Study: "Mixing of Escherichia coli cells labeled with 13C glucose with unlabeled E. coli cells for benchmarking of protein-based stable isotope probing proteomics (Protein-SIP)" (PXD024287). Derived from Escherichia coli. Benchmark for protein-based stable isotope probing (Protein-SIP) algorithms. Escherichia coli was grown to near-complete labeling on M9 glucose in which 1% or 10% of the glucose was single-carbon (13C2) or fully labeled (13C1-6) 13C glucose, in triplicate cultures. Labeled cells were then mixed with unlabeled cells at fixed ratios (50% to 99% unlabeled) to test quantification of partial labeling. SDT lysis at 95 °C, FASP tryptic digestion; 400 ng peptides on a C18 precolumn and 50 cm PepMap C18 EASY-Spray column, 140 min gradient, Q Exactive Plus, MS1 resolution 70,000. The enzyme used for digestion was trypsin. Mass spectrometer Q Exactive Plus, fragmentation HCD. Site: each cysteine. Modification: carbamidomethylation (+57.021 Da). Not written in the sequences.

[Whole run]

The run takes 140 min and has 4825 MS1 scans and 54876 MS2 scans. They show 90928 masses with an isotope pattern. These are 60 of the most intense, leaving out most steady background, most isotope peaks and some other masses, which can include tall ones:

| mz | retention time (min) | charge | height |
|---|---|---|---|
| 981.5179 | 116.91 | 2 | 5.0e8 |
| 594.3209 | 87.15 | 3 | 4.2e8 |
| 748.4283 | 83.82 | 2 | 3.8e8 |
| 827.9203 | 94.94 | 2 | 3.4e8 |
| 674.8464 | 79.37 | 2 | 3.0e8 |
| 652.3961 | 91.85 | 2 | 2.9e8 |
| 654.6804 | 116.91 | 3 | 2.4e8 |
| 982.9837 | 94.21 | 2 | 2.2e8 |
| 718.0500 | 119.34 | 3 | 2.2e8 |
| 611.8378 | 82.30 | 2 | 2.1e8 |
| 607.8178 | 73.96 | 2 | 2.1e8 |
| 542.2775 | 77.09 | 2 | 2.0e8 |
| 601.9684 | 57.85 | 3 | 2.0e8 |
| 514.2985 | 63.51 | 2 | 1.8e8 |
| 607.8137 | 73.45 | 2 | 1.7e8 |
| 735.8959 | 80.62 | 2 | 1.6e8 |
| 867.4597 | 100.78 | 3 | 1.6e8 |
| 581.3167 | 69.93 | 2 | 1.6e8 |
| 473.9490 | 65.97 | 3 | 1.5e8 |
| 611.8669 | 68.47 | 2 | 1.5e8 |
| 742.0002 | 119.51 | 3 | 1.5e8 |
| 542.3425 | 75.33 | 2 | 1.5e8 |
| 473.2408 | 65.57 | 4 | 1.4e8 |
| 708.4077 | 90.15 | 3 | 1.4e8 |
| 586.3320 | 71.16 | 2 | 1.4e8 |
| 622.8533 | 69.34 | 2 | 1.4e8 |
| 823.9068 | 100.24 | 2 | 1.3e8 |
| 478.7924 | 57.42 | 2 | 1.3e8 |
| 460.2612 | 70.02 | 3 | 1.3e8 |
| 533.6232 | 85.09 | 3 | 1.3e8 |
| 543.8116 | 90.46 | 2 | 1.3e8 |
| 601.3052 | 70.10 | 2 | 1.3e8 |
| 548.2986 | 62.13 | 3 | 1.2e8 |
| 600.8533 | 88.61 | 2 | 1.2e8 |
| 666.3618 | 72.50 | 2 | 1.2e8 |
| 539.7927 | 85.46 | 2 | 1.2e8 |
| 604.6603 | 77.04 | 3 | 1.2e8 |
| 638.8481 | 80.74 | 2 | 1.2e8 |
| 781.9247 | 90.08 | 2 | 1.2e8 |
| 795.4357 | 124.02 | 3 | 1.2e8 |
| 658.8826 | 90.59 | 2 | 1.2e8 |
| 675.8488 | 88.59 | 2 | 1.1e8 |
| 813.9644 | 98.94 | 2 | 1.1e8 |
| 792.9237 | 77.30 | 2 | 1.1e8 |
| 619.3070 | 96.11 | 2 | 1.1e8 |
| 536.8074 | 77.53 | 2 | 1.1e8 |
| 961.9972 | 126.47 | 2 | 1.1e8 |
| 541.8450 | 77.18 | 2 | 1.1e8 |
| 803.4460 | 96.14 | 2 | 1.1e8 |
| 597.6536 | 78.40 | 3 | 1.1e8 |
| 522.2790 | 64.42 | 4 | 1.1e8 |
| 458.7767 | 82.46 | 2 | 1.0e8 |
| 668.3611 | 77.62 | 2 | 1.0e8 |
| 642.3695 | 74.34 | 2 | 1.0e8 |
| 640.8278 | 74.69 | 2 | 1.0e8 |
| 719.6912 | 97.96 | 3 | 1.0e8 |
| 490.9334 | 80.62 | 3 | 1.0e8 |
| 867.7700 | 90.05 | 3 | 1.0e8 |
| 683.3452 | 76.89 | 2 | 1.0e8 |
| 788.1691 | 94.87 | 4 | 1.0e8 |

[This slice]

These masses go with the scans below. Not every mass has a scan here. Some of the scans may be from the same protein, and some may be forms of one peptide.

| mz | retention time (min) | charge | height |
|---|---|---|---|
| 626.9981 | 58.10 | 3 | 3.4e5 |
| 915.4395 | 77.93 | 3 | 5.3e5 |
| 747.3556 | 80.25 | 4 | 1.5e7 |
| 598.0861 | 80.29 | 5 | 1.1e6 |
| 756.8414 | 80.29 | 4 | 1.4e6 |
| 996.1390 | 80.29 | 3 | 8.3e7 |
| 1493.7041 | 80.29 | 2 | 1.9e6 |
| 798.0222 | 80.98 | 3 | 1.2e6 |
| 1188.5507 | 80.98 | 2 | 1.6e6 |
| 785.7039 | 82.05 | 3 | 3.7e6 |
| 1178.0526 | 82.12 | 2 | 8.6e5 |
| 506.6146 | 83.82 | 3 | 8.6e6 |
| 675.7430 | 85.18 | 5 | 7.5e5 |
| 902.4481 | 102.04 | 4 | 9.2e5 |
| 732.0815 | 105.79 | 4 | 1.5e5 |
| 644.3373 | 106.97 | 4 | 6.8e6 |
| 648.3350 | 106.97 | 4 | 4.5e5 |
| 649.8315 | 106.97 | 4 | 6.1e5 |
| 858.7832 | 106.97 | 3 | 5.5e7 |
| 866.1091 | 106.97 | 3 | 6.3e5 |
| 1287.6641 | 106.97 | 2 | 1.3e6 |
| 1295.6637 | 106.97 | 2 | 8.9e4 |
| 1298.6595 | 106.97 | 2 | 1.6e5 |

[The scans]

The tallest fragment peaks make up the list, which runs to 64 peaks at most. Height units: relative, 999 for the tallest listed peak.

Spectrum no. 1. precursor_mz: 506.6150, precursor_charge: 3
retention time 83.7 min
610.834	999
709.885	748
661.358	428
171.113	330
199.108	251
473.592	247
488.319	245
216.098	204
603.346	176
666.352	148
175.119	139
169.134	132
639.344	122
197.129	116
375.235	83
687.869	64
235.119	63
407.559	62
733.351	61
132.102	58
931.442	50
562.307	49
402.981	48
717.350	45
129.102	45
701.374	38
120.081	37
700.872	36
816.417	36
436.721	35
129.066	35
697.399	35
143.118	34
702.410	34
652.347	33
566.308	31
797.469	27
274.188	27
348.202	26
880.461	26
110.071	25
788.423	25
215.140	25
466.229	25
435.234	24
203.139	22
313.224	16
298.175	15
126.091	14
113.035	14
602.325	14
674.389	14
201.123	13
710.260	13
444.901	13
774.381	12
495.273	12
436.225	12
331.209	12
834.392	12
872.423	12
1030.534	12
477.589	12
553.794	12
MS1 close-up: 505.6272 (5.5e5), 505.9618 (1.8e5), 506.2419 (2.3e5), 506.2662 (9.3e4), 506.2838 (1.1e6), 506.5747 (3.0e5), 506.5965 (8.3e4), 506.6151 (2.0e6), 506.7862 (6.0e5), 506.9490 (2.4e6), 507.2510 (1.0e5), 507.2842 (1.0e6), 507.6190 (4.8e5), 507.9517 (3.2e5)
Ions assigned: no assignments
Candidate: no peptide assigned

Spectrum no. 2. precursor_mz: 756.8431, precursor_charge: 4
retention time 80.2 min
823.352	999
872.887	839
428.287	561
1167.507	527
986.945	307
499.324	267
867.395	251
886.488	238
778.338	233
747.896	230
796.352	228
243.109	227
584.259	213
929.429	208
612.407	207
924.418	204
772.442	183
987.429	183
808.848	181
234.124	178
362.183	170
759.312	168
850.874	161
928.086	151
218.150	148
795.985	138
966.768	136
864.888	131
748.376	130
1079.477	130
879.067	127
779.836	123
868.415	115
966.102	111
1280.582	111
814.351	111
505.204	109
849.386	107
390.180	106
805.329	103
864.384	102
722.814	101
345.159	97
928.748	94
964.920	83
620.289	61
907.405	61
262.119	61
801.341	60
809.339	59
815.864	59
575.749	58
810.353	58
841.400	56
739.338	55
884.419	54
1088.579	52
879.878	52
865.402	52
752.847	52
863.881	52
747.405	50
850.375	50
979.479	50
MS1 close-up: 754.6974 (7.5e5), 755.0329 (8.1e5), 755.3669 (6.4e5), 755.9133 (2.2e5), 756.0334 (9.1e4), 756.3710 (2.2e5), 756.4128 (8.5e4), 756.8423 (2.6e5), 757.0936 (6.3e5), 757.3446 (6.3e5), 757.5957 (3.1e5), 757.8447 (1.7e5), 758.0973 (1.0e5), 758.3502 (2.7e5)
Ions assigned: no assignments
Candidate: unassigned

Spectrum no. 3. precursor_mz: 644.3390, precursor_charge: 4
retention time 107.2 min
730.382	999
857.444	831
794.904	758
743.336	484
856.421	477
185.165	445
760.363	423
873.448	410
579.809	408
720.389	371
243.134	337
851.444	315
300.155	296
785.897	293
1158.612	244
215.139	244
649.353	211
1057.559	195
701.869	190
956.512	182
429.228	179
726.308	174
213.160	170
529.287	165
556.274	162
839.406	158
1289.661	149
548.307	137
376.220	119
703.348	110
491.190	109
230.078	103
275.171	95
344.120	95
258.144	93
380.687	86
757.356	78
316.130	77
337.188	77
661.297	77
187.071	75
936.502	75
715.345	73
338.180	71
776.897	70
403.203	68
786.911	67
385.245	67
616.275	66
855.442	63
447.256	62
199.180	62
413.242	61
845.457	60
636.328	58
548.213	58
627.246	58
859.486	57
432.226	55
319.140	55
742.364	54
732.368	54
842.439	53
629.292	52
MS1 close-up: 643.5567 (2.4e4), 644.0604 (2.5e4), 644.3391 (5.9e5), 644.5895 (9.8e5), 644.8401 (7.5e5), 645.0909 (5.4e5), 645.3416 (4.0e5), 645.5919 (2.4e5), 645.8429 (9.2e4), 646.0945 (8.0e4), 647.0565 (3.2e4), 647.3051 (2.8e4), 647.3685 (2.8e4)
Ions assigned: 275.171: y2+ +QK, 376.220: y3+ +T, 447.256: y4+ +A, 548.307: y5+ +T, 649.353: y6+ +T, 720.389: y7+ +A, 857.444: y8+ +H, 429.228: y8++, 956.512: y9+ +V, 1057.559: y10+ +T, 529.287: y10++, 1158.612: y11+ +T, 579.809: y11++, 1289.661: y12+ +M, 701.869: y13++ +L, 730.382: y14++ +G, 794.904: y15++ +E, 851.444: y16++ +I, 936.502: y18++ +GI, 213.160: b2+ +VI, 556.274: b5+ +NDN, 703.348: b6+ +F, 760.363: b7+ +G, 873.448: b8+ +I, 258.144: y2-NH3+, 636.328: y12-H2O++, 785.897: y15-H2O++, 842.439: y16-H2O++, 743.336: b7-NH3+, 855.442: b8-H2O+, 856.421: b8-NH3+, 185.165: a2+, 732.368: a7+, 845.457: a8+, 187.071: int EG, 215.139: int IE-CO, 230.078: int ND, 243.134: int IE, 300.155: int IEG, 319.140: int NFG, 338.180: int TVH, 344.120: int NDN, 403.203: int GLMT, 413.242: int GIIE, 432.226: int NFGI, 491.190: int NDNF
Candidate: VINDNFGIIEGLMTTVHATTATQK
Reliability: confident
Close rivals: nothing close
From: Glyceraldehyde-3-phosphate dehydrogenase A (gapA, P0A9B4)

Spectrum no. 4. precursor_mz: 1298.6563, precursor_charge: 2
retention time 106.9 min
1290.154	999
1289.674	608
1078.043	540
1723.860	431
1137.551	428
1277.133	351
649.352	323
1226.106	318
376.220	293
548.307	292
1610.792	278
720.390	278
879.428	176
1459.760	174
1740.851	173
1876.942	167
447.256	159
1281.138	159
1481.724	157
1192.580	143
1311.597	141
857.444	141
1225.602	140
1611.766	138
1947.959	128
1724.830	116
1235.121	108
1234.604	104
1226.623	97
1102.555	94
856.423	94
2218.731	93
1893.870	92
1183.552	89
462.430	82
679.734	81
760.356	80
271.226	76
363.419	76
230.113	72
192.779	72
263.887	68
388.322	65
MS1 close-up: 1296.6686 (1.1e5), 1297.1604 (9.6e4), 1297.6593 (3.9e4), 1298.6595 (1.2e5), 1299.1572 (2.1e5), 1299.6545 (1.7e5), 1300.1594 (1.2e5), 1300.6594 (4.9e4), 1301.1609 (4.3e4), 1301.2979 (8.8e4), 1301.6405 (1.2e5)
Compared with scan 3, the neutral mass is about 21.97 Da heavier. Shared peaks include that scan's b7+, y3+, y4+, y5+, y6+, y7+ and y8+.
Ions assigned: 376.220: y3+ +TQK, 447.256: y4+ +A, 548.307: y5+ +T, 649.352: y6+ +T, 720.390: y7+ +A, 857.444: y8+ +H, 1459.760: y14+, 1610.792: y15+ +E[Cation:Na], 1723.860: y16+ +I, 1078.043: y20++, 1192.580: y22++ +ND, 760.356: b7+, 1137.551: b10+ +IIE[Cation:Na], 1876.942: b17+, 1947.959: b18+ +A, 1225.602: b23++, 856.423: b8-NH3+, 1290.154: precursor-NH3++, 230.113: int TQ, 1226.106: b23++ isotope
Candidate: VINDNFGIIEGLMTTVHATTATQK + a sodium ion in place of a proton (+21.982 Da) (site open)
Reliability: fairly confident
Close rivals: nothing close
From: Glyceraldehyde-3-phosphate dehydrogenase A (gapA, P0A9B4)

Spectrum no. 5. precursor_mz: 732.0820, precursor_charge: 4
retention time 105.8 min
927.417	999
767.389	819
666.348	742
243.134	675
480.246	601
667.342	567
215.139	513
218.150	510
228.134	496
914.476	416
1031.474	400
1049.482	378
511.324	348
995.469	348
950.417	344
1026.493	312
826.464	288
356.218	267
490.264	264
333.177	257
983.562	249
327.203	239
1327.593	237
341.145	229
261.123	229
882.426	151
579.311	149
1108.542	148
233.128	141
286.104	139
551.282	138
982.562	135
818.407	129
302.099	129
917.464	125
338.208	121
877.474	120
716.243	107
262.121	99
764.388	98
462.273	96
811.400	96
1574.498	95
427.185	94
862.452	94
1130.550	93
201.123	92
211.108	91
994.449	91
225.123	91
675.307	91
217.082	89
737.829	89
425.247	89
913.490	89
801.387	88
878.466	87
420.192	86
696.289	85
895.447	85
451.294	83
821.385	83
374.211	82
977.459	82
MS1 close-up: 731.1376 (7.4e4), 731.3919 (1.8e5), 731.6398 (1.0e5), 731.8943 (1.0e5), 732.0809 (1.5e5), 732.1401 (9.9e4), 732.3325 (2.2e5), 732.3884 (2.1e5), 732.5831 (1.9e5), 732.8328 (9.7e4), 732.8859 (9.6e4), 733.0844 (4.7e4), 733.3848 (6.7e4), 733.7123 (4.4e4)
Ions assigned: 218.150: y2+ +AK, 333.177: y3+ +D, 480.246: y4+ +F, 579.311: y5+ +V, 666.348: y6+ +S, 767.389: y7+ +T, 927.417: y8+ +C, 1026.493: y9+ +V, 1327.593: y12+ +N[Deamidated]GE, 737.829: y13++ +F, 327.203: b4+, 490.264: b5+ +Y, 950.417: b9+, 1049.482: b10+ +V, 201.123: y2-NH3+, 1031.474: b10-H2O+, 1130.550: b11-H2O+, 462.273: a5+, 217.082: int TD, 302.099: int N[Deamidated]GE
Candidate: GVLGYTEDDVVSTDFN[Deamidated]GEVCTSVFDAK
Reliability: fairly confident
Close rivals: nothing close
From: Glyceraldehyde-3-phosphate dehydrogenase A (gapA, P0A9B4)

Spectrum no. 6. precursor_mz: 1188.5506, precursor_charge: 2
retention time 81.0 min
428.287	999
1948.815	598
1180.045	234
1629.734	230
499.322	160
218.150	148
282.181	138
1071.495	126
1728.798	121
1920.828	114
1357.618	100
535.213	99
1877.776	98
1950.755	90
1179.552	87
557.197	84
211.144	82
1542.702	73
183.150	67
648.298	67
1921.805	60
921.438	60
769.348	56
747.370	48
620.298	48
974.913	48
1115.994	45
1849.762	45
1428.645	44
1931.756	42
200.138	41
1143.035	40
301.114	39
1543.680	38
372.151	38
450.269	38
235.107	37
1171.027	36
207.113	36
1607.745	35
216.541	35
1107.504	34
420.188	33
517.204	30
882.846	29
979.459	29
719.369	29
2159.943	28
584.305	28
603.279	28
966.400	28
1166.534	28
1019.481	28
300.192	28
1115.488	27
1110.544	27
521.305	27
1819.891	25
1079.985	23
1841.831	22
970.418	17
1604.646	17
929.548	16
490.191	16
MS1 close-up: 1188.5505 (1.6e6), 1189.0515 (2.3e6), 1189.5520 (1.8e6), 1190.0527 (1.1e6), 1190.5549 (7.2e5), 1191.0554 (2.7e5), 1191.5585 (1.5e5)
Ions assigned: no assignments
Candidate: no reliable match

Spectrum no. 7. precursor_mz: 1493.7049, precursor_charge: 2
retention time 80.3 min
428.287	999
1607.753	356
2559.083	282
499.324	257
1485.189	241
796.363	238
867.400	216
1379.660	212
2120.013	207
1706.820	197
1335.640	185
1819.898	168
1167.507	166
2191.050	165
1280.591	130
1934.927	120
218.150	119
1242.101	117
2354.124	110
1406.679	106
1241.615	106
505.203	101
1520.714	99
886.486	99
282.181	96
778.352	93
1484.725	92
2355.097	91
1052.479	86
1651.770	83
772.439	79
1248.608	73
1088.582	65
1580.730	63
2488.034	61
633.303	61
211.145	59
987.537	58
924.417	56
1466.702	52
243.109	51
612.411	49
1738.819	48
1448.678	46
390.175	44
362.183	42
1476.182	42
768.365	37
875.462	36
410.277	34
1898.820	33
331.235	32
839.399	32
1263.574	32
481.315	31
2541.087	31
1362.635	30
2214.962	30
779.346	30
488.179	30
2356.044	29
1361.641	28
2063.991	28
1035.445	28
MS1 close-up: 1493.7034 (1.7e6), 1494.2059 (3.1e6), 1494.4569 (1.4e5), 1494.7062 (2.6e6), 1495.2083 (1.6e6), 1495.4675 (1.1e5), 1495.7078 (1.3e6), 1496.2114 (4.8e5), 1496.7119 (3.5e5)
Ions assigned: 218.150: y2+ +AK, 331.235: y3+ +L, 428.287: y4+ +P, 499.324: y5+ +A, 612.411: y6+ +L, 772.439: y7+ +C, 886.486: y8+ +N, 987.537: y9+ +T, 1088.582: y10+ +T, 1248.608: y11+ +C, 1335.640: y12+ +S, 1406.679: y13+ +A, 1520.714: y14+ +N, 1607.753: y15+ +S, 1706.820: y16+ +V, 1819.898: y17+ +I, 1934.927: y18+ +D, 2120.013: y20+ +GQ, 2191.050: y21+ +A, 2354.124: y22+ +Y, 1241.615: y23++ +K, 243.109: b3+ +GAN, 390.175: b4+ +F, 505.203: b5+ +D, 633.303: b6+ +K, 796.363: b7+ +Y, 867.400: b8+ +A, 924.417: b9+ +G, 1052.479: b10+ +Q, 1167.507: b11+ +D, 1280.591: b12+ +I, 1379.660: b13+ +V, 1466.702: b14+ +S, 1580.730: b15+ +N, 1651.770: b16+ +A, 1738.819: b17+ +S, 1898.820: b18+ +C, 2214.962: b21+ +TTN, 410.277: y4-H2O+, 488.179: b5-NH3+, 778.352: b7-H2O+, 779.346: b7-NH3+, 1035.445: b10-NH3+, 1263.574: b12-NH3+, 1361.641: b13-H2O+, 1362.635: b13-NH3+, 1448.678: b14-H2O+, 2541.087: b24-H2O+, 362.183: a4+, 768.365: a7+, 1485.189: precursor-NH3++, 211.145: int PL, 282.181: int LAP
Candidate: GANFDKYAGQDIVSNASCTTNCLAPLAK
Reliability: confident
Close rivals: nothing close
From: Glyceraldehyde-3-phosphate dehydrogenase A (gapA, P0A9B4)

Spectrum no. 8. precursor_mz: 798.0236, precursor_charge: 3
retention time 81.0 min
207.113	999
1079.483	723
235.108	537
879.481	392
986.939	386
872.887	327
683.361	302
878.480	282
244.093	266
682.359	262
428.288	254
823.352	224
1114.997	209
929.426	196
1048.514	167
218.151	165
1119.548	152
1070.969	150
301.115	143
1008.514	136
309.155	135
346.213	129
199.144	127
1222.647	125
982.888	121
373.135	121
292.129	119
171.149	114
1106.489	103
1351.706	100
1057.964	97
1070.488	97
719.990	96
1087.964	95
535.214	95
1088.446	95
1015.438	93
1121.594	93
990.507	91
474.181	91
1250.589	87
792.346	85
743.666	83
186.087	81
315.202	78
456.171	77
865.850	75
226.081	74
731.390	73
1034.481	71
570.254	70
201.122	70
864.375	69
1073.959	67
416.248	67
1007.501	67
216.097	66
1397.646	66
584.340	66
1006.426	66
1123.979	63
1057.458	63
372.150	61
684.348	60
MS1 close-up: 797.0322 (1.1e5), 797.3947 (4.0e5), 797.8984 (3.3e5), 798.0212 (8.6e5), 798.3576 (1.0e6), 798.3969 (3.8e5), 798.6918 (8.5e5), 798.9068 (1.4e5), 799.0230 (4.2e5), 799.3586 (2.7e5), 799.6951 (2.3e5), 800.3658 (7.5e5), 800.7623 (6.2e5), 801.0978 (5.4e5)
Ions assigned: no assignments
Candidate: unidentified

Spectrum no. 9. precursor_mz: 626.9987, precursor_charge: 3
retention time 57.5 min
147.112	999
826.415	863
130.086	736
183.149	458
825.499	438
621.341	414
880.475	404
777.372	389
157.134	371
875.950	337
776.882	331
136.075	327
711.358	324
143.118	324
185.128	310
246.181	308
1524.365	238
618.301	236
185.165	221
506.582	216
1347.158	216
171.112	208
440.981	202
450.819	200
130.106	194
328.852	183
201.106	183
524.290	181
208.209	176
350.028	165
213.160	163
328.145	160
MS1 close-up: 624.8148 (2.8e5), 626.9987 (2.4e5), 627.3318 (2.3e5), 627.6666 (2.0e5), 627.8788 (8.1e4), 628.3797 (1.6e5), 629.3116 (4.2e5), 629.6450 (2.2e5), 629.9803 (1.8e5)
Ions assigned: 147.112: y1+ +K, 246.181: y2+ +V, 524.290: y4+ +MF, 621.341: y5+ +P, 711.358: y13++, 776.882: y14++ +M, 826.415: y15++ +V, 875.950: y16++ +V, 130.086: y1-NH3+
Candidate: KVVMTGPSKDNTPMFVK
Reliability: confident
Close rivals: nothing close
From: Glyceraldehyde-3-phosphate dehydrogenase A (gapA, P0A9B4)

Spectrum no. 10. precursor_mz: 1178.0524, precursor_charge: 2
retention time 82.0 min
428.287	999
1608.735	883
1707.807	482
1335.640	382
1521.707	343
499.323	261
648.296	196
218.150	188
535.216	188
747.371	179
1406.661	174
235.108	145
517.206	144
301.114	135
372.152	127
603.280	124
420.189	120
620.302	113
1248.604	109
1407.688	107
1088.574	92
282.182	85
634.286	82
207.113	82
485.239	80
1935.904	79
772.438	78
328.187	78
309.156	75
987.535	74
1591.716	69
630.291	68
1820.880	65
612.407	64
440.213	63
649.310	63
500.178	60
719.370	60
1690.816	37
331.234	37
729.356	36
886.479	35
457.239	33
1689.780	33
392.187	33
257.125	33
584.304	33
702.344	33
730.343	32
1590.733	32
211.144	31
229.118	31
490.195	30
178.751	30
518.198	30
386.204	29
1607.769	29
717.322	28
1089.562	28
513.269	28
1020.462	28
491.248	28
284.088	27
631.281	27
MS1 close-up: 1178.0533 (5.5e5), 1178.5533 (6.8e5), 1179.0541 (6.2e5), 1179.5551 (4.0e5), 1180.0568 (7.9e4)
Relative to scan 7, the neutral mass is about 631.30 Da lighter. Shared peaks include that scan's y6+, y7+, y8+, y9+, y10+, y11+, y12+ and y13+. Moved by the same mass: scan 7's b16+ to 1020.462 (b10+ here).
Ions assigned: 218.150: y2+ +AK, 331.234: y3+ +L, 428.287: y4+ +P, 499.323: y5+ +A, 612.407: y6+ +L, 772.438: y7+ +C, 886.479: y8+ +N, 987.535: y9+ +T, 1088.574: y10+ +T, 1248.604: y11+ +C, 1335.640: y12+ +S, 1406.661: y13+ +A, 1521.707: y14+ +N[Deamidated], 1608.735: y15+ +S, 1707.807: y16+ +V, 1820.880: y17+ +I, 1935.904: y18+ +D, 235.108: b2+ +YA, 420.189: b4+ +GQ, 535.216: b5+ +D, 648.296: b6+ +I, 747.371: b7+ +V, 1020.462: b10+ +SN[Deamidated]A, 1590.733: y15-H2O+, 1591.716: y15-NH3+, 1689.780: y16-H2O+, 517.206: b5-H2O+, 630.291: b6-H2O+, 631.281: b6-NH3+, 729.356: b7-H2O+, 730.343: b7-NH3+, 207.113: a2+, 620.302: a6+, 719.370: a7+, 211.144: int PL, 229.118: int DI, 257.125: int AGQ, 282.182: int LAP, 301.114: int GQD, 328.187: int DIV, 372.152: int AGQD
Candidate: YAGQDIVSN[Deamidated]ASCTTNCLAPLAK
Reliability: confident
Close rivals: nothing close
From: Glyceraldehyde-3-phosphate dehydrogenase A (gapA, P0A9B4)

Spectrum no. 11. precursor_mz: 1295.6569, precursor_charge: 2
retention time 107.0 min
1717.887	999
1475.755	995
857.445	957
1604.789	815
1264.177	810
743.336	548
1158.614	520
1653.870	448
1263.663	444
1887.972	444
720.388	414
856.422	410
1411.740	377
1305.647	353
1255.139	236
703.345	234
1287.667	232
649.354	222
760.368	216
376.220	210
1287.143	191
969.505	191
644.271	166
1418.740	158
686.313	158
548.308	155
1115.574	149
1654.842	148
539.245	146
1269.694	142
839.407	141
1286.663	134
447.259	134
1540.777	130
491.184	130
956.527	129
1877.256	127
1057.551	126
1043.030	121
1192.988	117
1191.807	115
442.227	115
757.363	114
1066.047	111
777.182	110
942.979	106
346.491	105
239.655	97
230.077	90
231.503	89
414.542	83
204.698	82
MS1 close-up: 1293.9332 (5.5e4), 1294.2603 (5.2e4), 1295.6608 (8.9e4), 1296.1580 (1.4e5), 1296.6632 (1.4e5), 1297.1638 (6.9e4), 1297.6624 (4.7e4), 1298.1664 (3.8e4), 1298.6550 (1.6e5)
Against scan 3, this peptide measures about 15.97 Da heavier. The peaks in common include scan 3's y4+, y5+, y6+, y7+, y8+, y9+, y10+ and y11+. Shifted by that mass: scan 3's y12+ to 1305.647.
Ions assigned: 376.220: y3+ +TQK, 447.259: y4+ +A, 548.308: y5+ +T, 649.354: y6+ +T, 720.388: y7+ +A, 857.445: y8+ +H, 956.527: y9+ +V, 1057.551: y10+ +T, 1158.614: y11+ +T, 1305.647: y12+ +M[Oxidation], 1418.740: y13+ +L, 1475.755: y14+ +G, 1604.789: y15+ +E, 1717.887: y16+ +I, 1887.972: y18+ +GI, 442.227: b4+, 703.345: b6+ +NF, 760.368: b7+ +G, 1115.574: b10+ +IIE, 1066.047: y20-H2O++, 539.245: b5-NH3+, 686.313: b6-NH3+, 743.336: b7-NH3+, 856.422: b8-NH3+, 969.505: b9-NH3+, 1263.663: precursor-CH4SO++, 1286.663: precursor-H2O++, 1287.143: precursor-NH3++, 230.077: int ND
Candidate: VINDNFGIIEGLM[Oxidation]TTVHATTATQK
Reliability: confident
Close rivals: nothing close
From: Glyceraldehyde-3-phosphate dehydrogenase A (gapA, P0A9B4)

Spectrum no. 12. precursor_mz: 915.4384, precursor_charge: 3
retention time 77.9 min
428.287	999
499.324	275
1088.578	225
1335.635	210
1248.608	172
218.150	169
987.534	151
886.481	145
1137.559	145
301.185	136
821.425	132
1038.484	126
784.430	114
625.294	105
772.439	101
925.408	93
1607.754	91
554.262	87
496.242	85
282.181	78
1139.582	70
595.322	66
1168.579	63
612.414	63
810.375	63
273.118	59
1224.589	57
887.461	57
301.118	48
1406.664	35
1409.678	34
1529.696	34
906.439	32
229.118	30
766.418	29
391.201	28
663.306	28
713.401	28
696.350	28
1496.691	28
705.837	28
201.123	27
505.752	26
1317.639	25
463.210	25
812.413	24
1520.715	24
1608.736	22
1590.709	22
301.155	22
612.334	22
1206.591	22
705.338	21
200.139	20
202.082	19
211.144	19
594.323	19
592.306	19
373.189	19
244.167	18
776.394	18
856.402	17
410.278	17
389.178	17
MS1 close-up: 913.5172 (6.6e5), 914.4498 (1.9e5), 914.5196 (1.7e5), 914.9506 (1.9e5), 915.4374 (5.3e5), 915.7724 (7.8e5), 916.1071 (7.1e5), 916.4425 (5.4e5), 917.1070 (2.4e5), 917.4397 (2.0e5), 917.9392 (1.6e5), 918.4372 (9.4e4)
Against scan 7, this peptide measures about 242.10 Da lighter. The peaks in common include scan 7's y8+, y9+, y10+, y11+, y12+, y13+, y14+ and y15+. Moved by the same mass: scan 7's b6+ to 391.201 (b3+ here), b7+ to 554.262 (b4+ here), b8+ to 625.294 (b5+ here), b10+ to 810.375 (b7+ here), b11+ to 925.408 (b8+ here).
Ions assigned: 218.150: y2+ +AK, 428.287: y4+ +PL, 499.324: y5+ +A, 612.414: y6+ +L, 772.439: y7+ +C, 886.481: y8+ +N, 987.534: y9+ +T, 1088.578: y10+ +T, 1248.608: y11+ +C, 1335.635: y12+ +S, 1406.664: y13+ +A, 1520.715: y14+ +N, 1607.754: y15+ +S, 391.201: b3+ +FDK, 554.262: b4+ +Y, 625.294: b5+ +A, 810.375: b7+ +GQ, 925.408: b8+ +D, 463.210: b8++, 1038.484: b9+ +I, 1137.559: b10+ +V, 1224.589: b11+ +S, 1409.678: b13+ +NA, 705.338: b13++, 1496.691: b14+ +S, 200.139: y2-H2O+, 201.123: y2-NH3+, 410.278: y4-H2O+, 1317.639: y12-H2O+, 1590.709: y15-NH3+, 373.189: b3-H2O+, 1206.591: b11-H2O+, 202.082: int SN, 211.144: int PL, 229.118: int DI, 273.118: int SNA, 282.181: int LAP, 705.837: b13++ isotope
Candidate: FDKYAGQDIVSNASCTTNCLAPLAK
Reliability: confident
Close rivals: nothing close
From: Glyceraldehyde-3-phosphate dehydrogenase A (gapA, P0A9B4)

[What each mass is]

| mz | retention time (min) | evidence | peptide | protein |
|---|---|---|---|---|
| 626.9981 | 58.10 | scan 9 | KVVMTGPSKDNTPMFVK | gapA |
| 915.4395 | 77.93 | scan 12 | FDKYAGQDIVSNASCTTNCLAPLAK | gapA |
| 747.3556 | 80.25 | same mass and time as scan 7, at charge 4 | GANFDKYAGQDIVSNASCTTNCLAPLAK | gapA |
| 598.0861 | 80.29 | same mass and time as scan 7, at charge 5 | GANFDKYAGQDIVSNASCTTNCLAPLAK | gapA |
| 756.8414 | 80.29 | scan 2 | unknown | - |
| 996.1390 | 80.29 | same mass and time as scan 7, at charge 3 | GANFDKYAGQDIVSNASCTTNCLAPLAK | gapA |
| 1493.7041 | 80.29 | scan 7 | GANFDKYAGQDIVSNASCTTNCLAPLAK | gapA |
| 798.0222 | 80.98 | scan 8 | unknown | - |
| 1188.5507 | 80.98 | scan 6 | unknown | - |
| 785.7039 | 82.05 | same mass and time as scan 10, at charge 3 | YAGQDIVSN[Deamidated]ASCTTNCLAPLAK | gapA |
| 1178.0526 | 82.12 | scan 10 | YAGQDIVSN[Deamidated]ASCTTNCLAPLAK | gapA |
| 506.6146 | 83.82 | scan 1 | unknown | - |
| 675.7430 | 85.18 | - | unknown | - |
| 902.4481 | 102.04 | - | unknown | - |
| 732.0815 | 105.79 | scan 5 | GVLGYTEDDVVSTDFN[Deamidated]GEVCTSVFDAK | gapA |
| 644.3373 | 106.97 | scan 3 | VINDNFGIIEGLMTTVHATTATQK | gapA |
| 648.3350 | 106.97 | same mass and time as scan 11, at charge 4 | VINDNFGIIEGLM[Oxidation]TTVHATTATQK | gapA |
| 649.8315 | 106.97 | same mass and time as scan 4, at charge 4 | VINDNFGIIEGLMTTVHATTATQK plus a sodium ion in place of a proton (+21.982 Da), site not determined | gapA |
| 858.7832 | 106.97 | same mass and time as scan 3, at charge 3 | VINDNFGIIEGLMTTVHATTATQK | gapA |
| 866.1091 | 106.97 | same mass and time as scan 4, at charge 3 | VINDNFGIIEGLMTTVHATTATQK with a sodium ion in place of a proton (+21.982 Da) (unlocalised) | gapA |
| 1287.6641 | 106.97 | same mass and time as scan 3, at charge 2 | VINDNFGIIEGLMTTVHATTATQK | gapA |
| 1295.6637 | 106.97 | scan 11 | VINDNFGIIEGLM[Oxidation]TTVHATTATQK | gapA |
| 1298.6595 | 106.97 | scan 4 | VINDNFGIIEGLMTTVHATTATQK, carrying a sodium ion in place of a proton (+21.982 Da) at an undetermined site | gapA |

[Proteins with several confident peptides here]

- Scans 3, 4, 5, 7, 9, 10, 11 and 12: 6 peptides of Glyceraldehyde-3-phosphate dehydrogenase A (gapA, P0A9B4). These scans cover residues 116-184 and 270-296 of its 331 residues.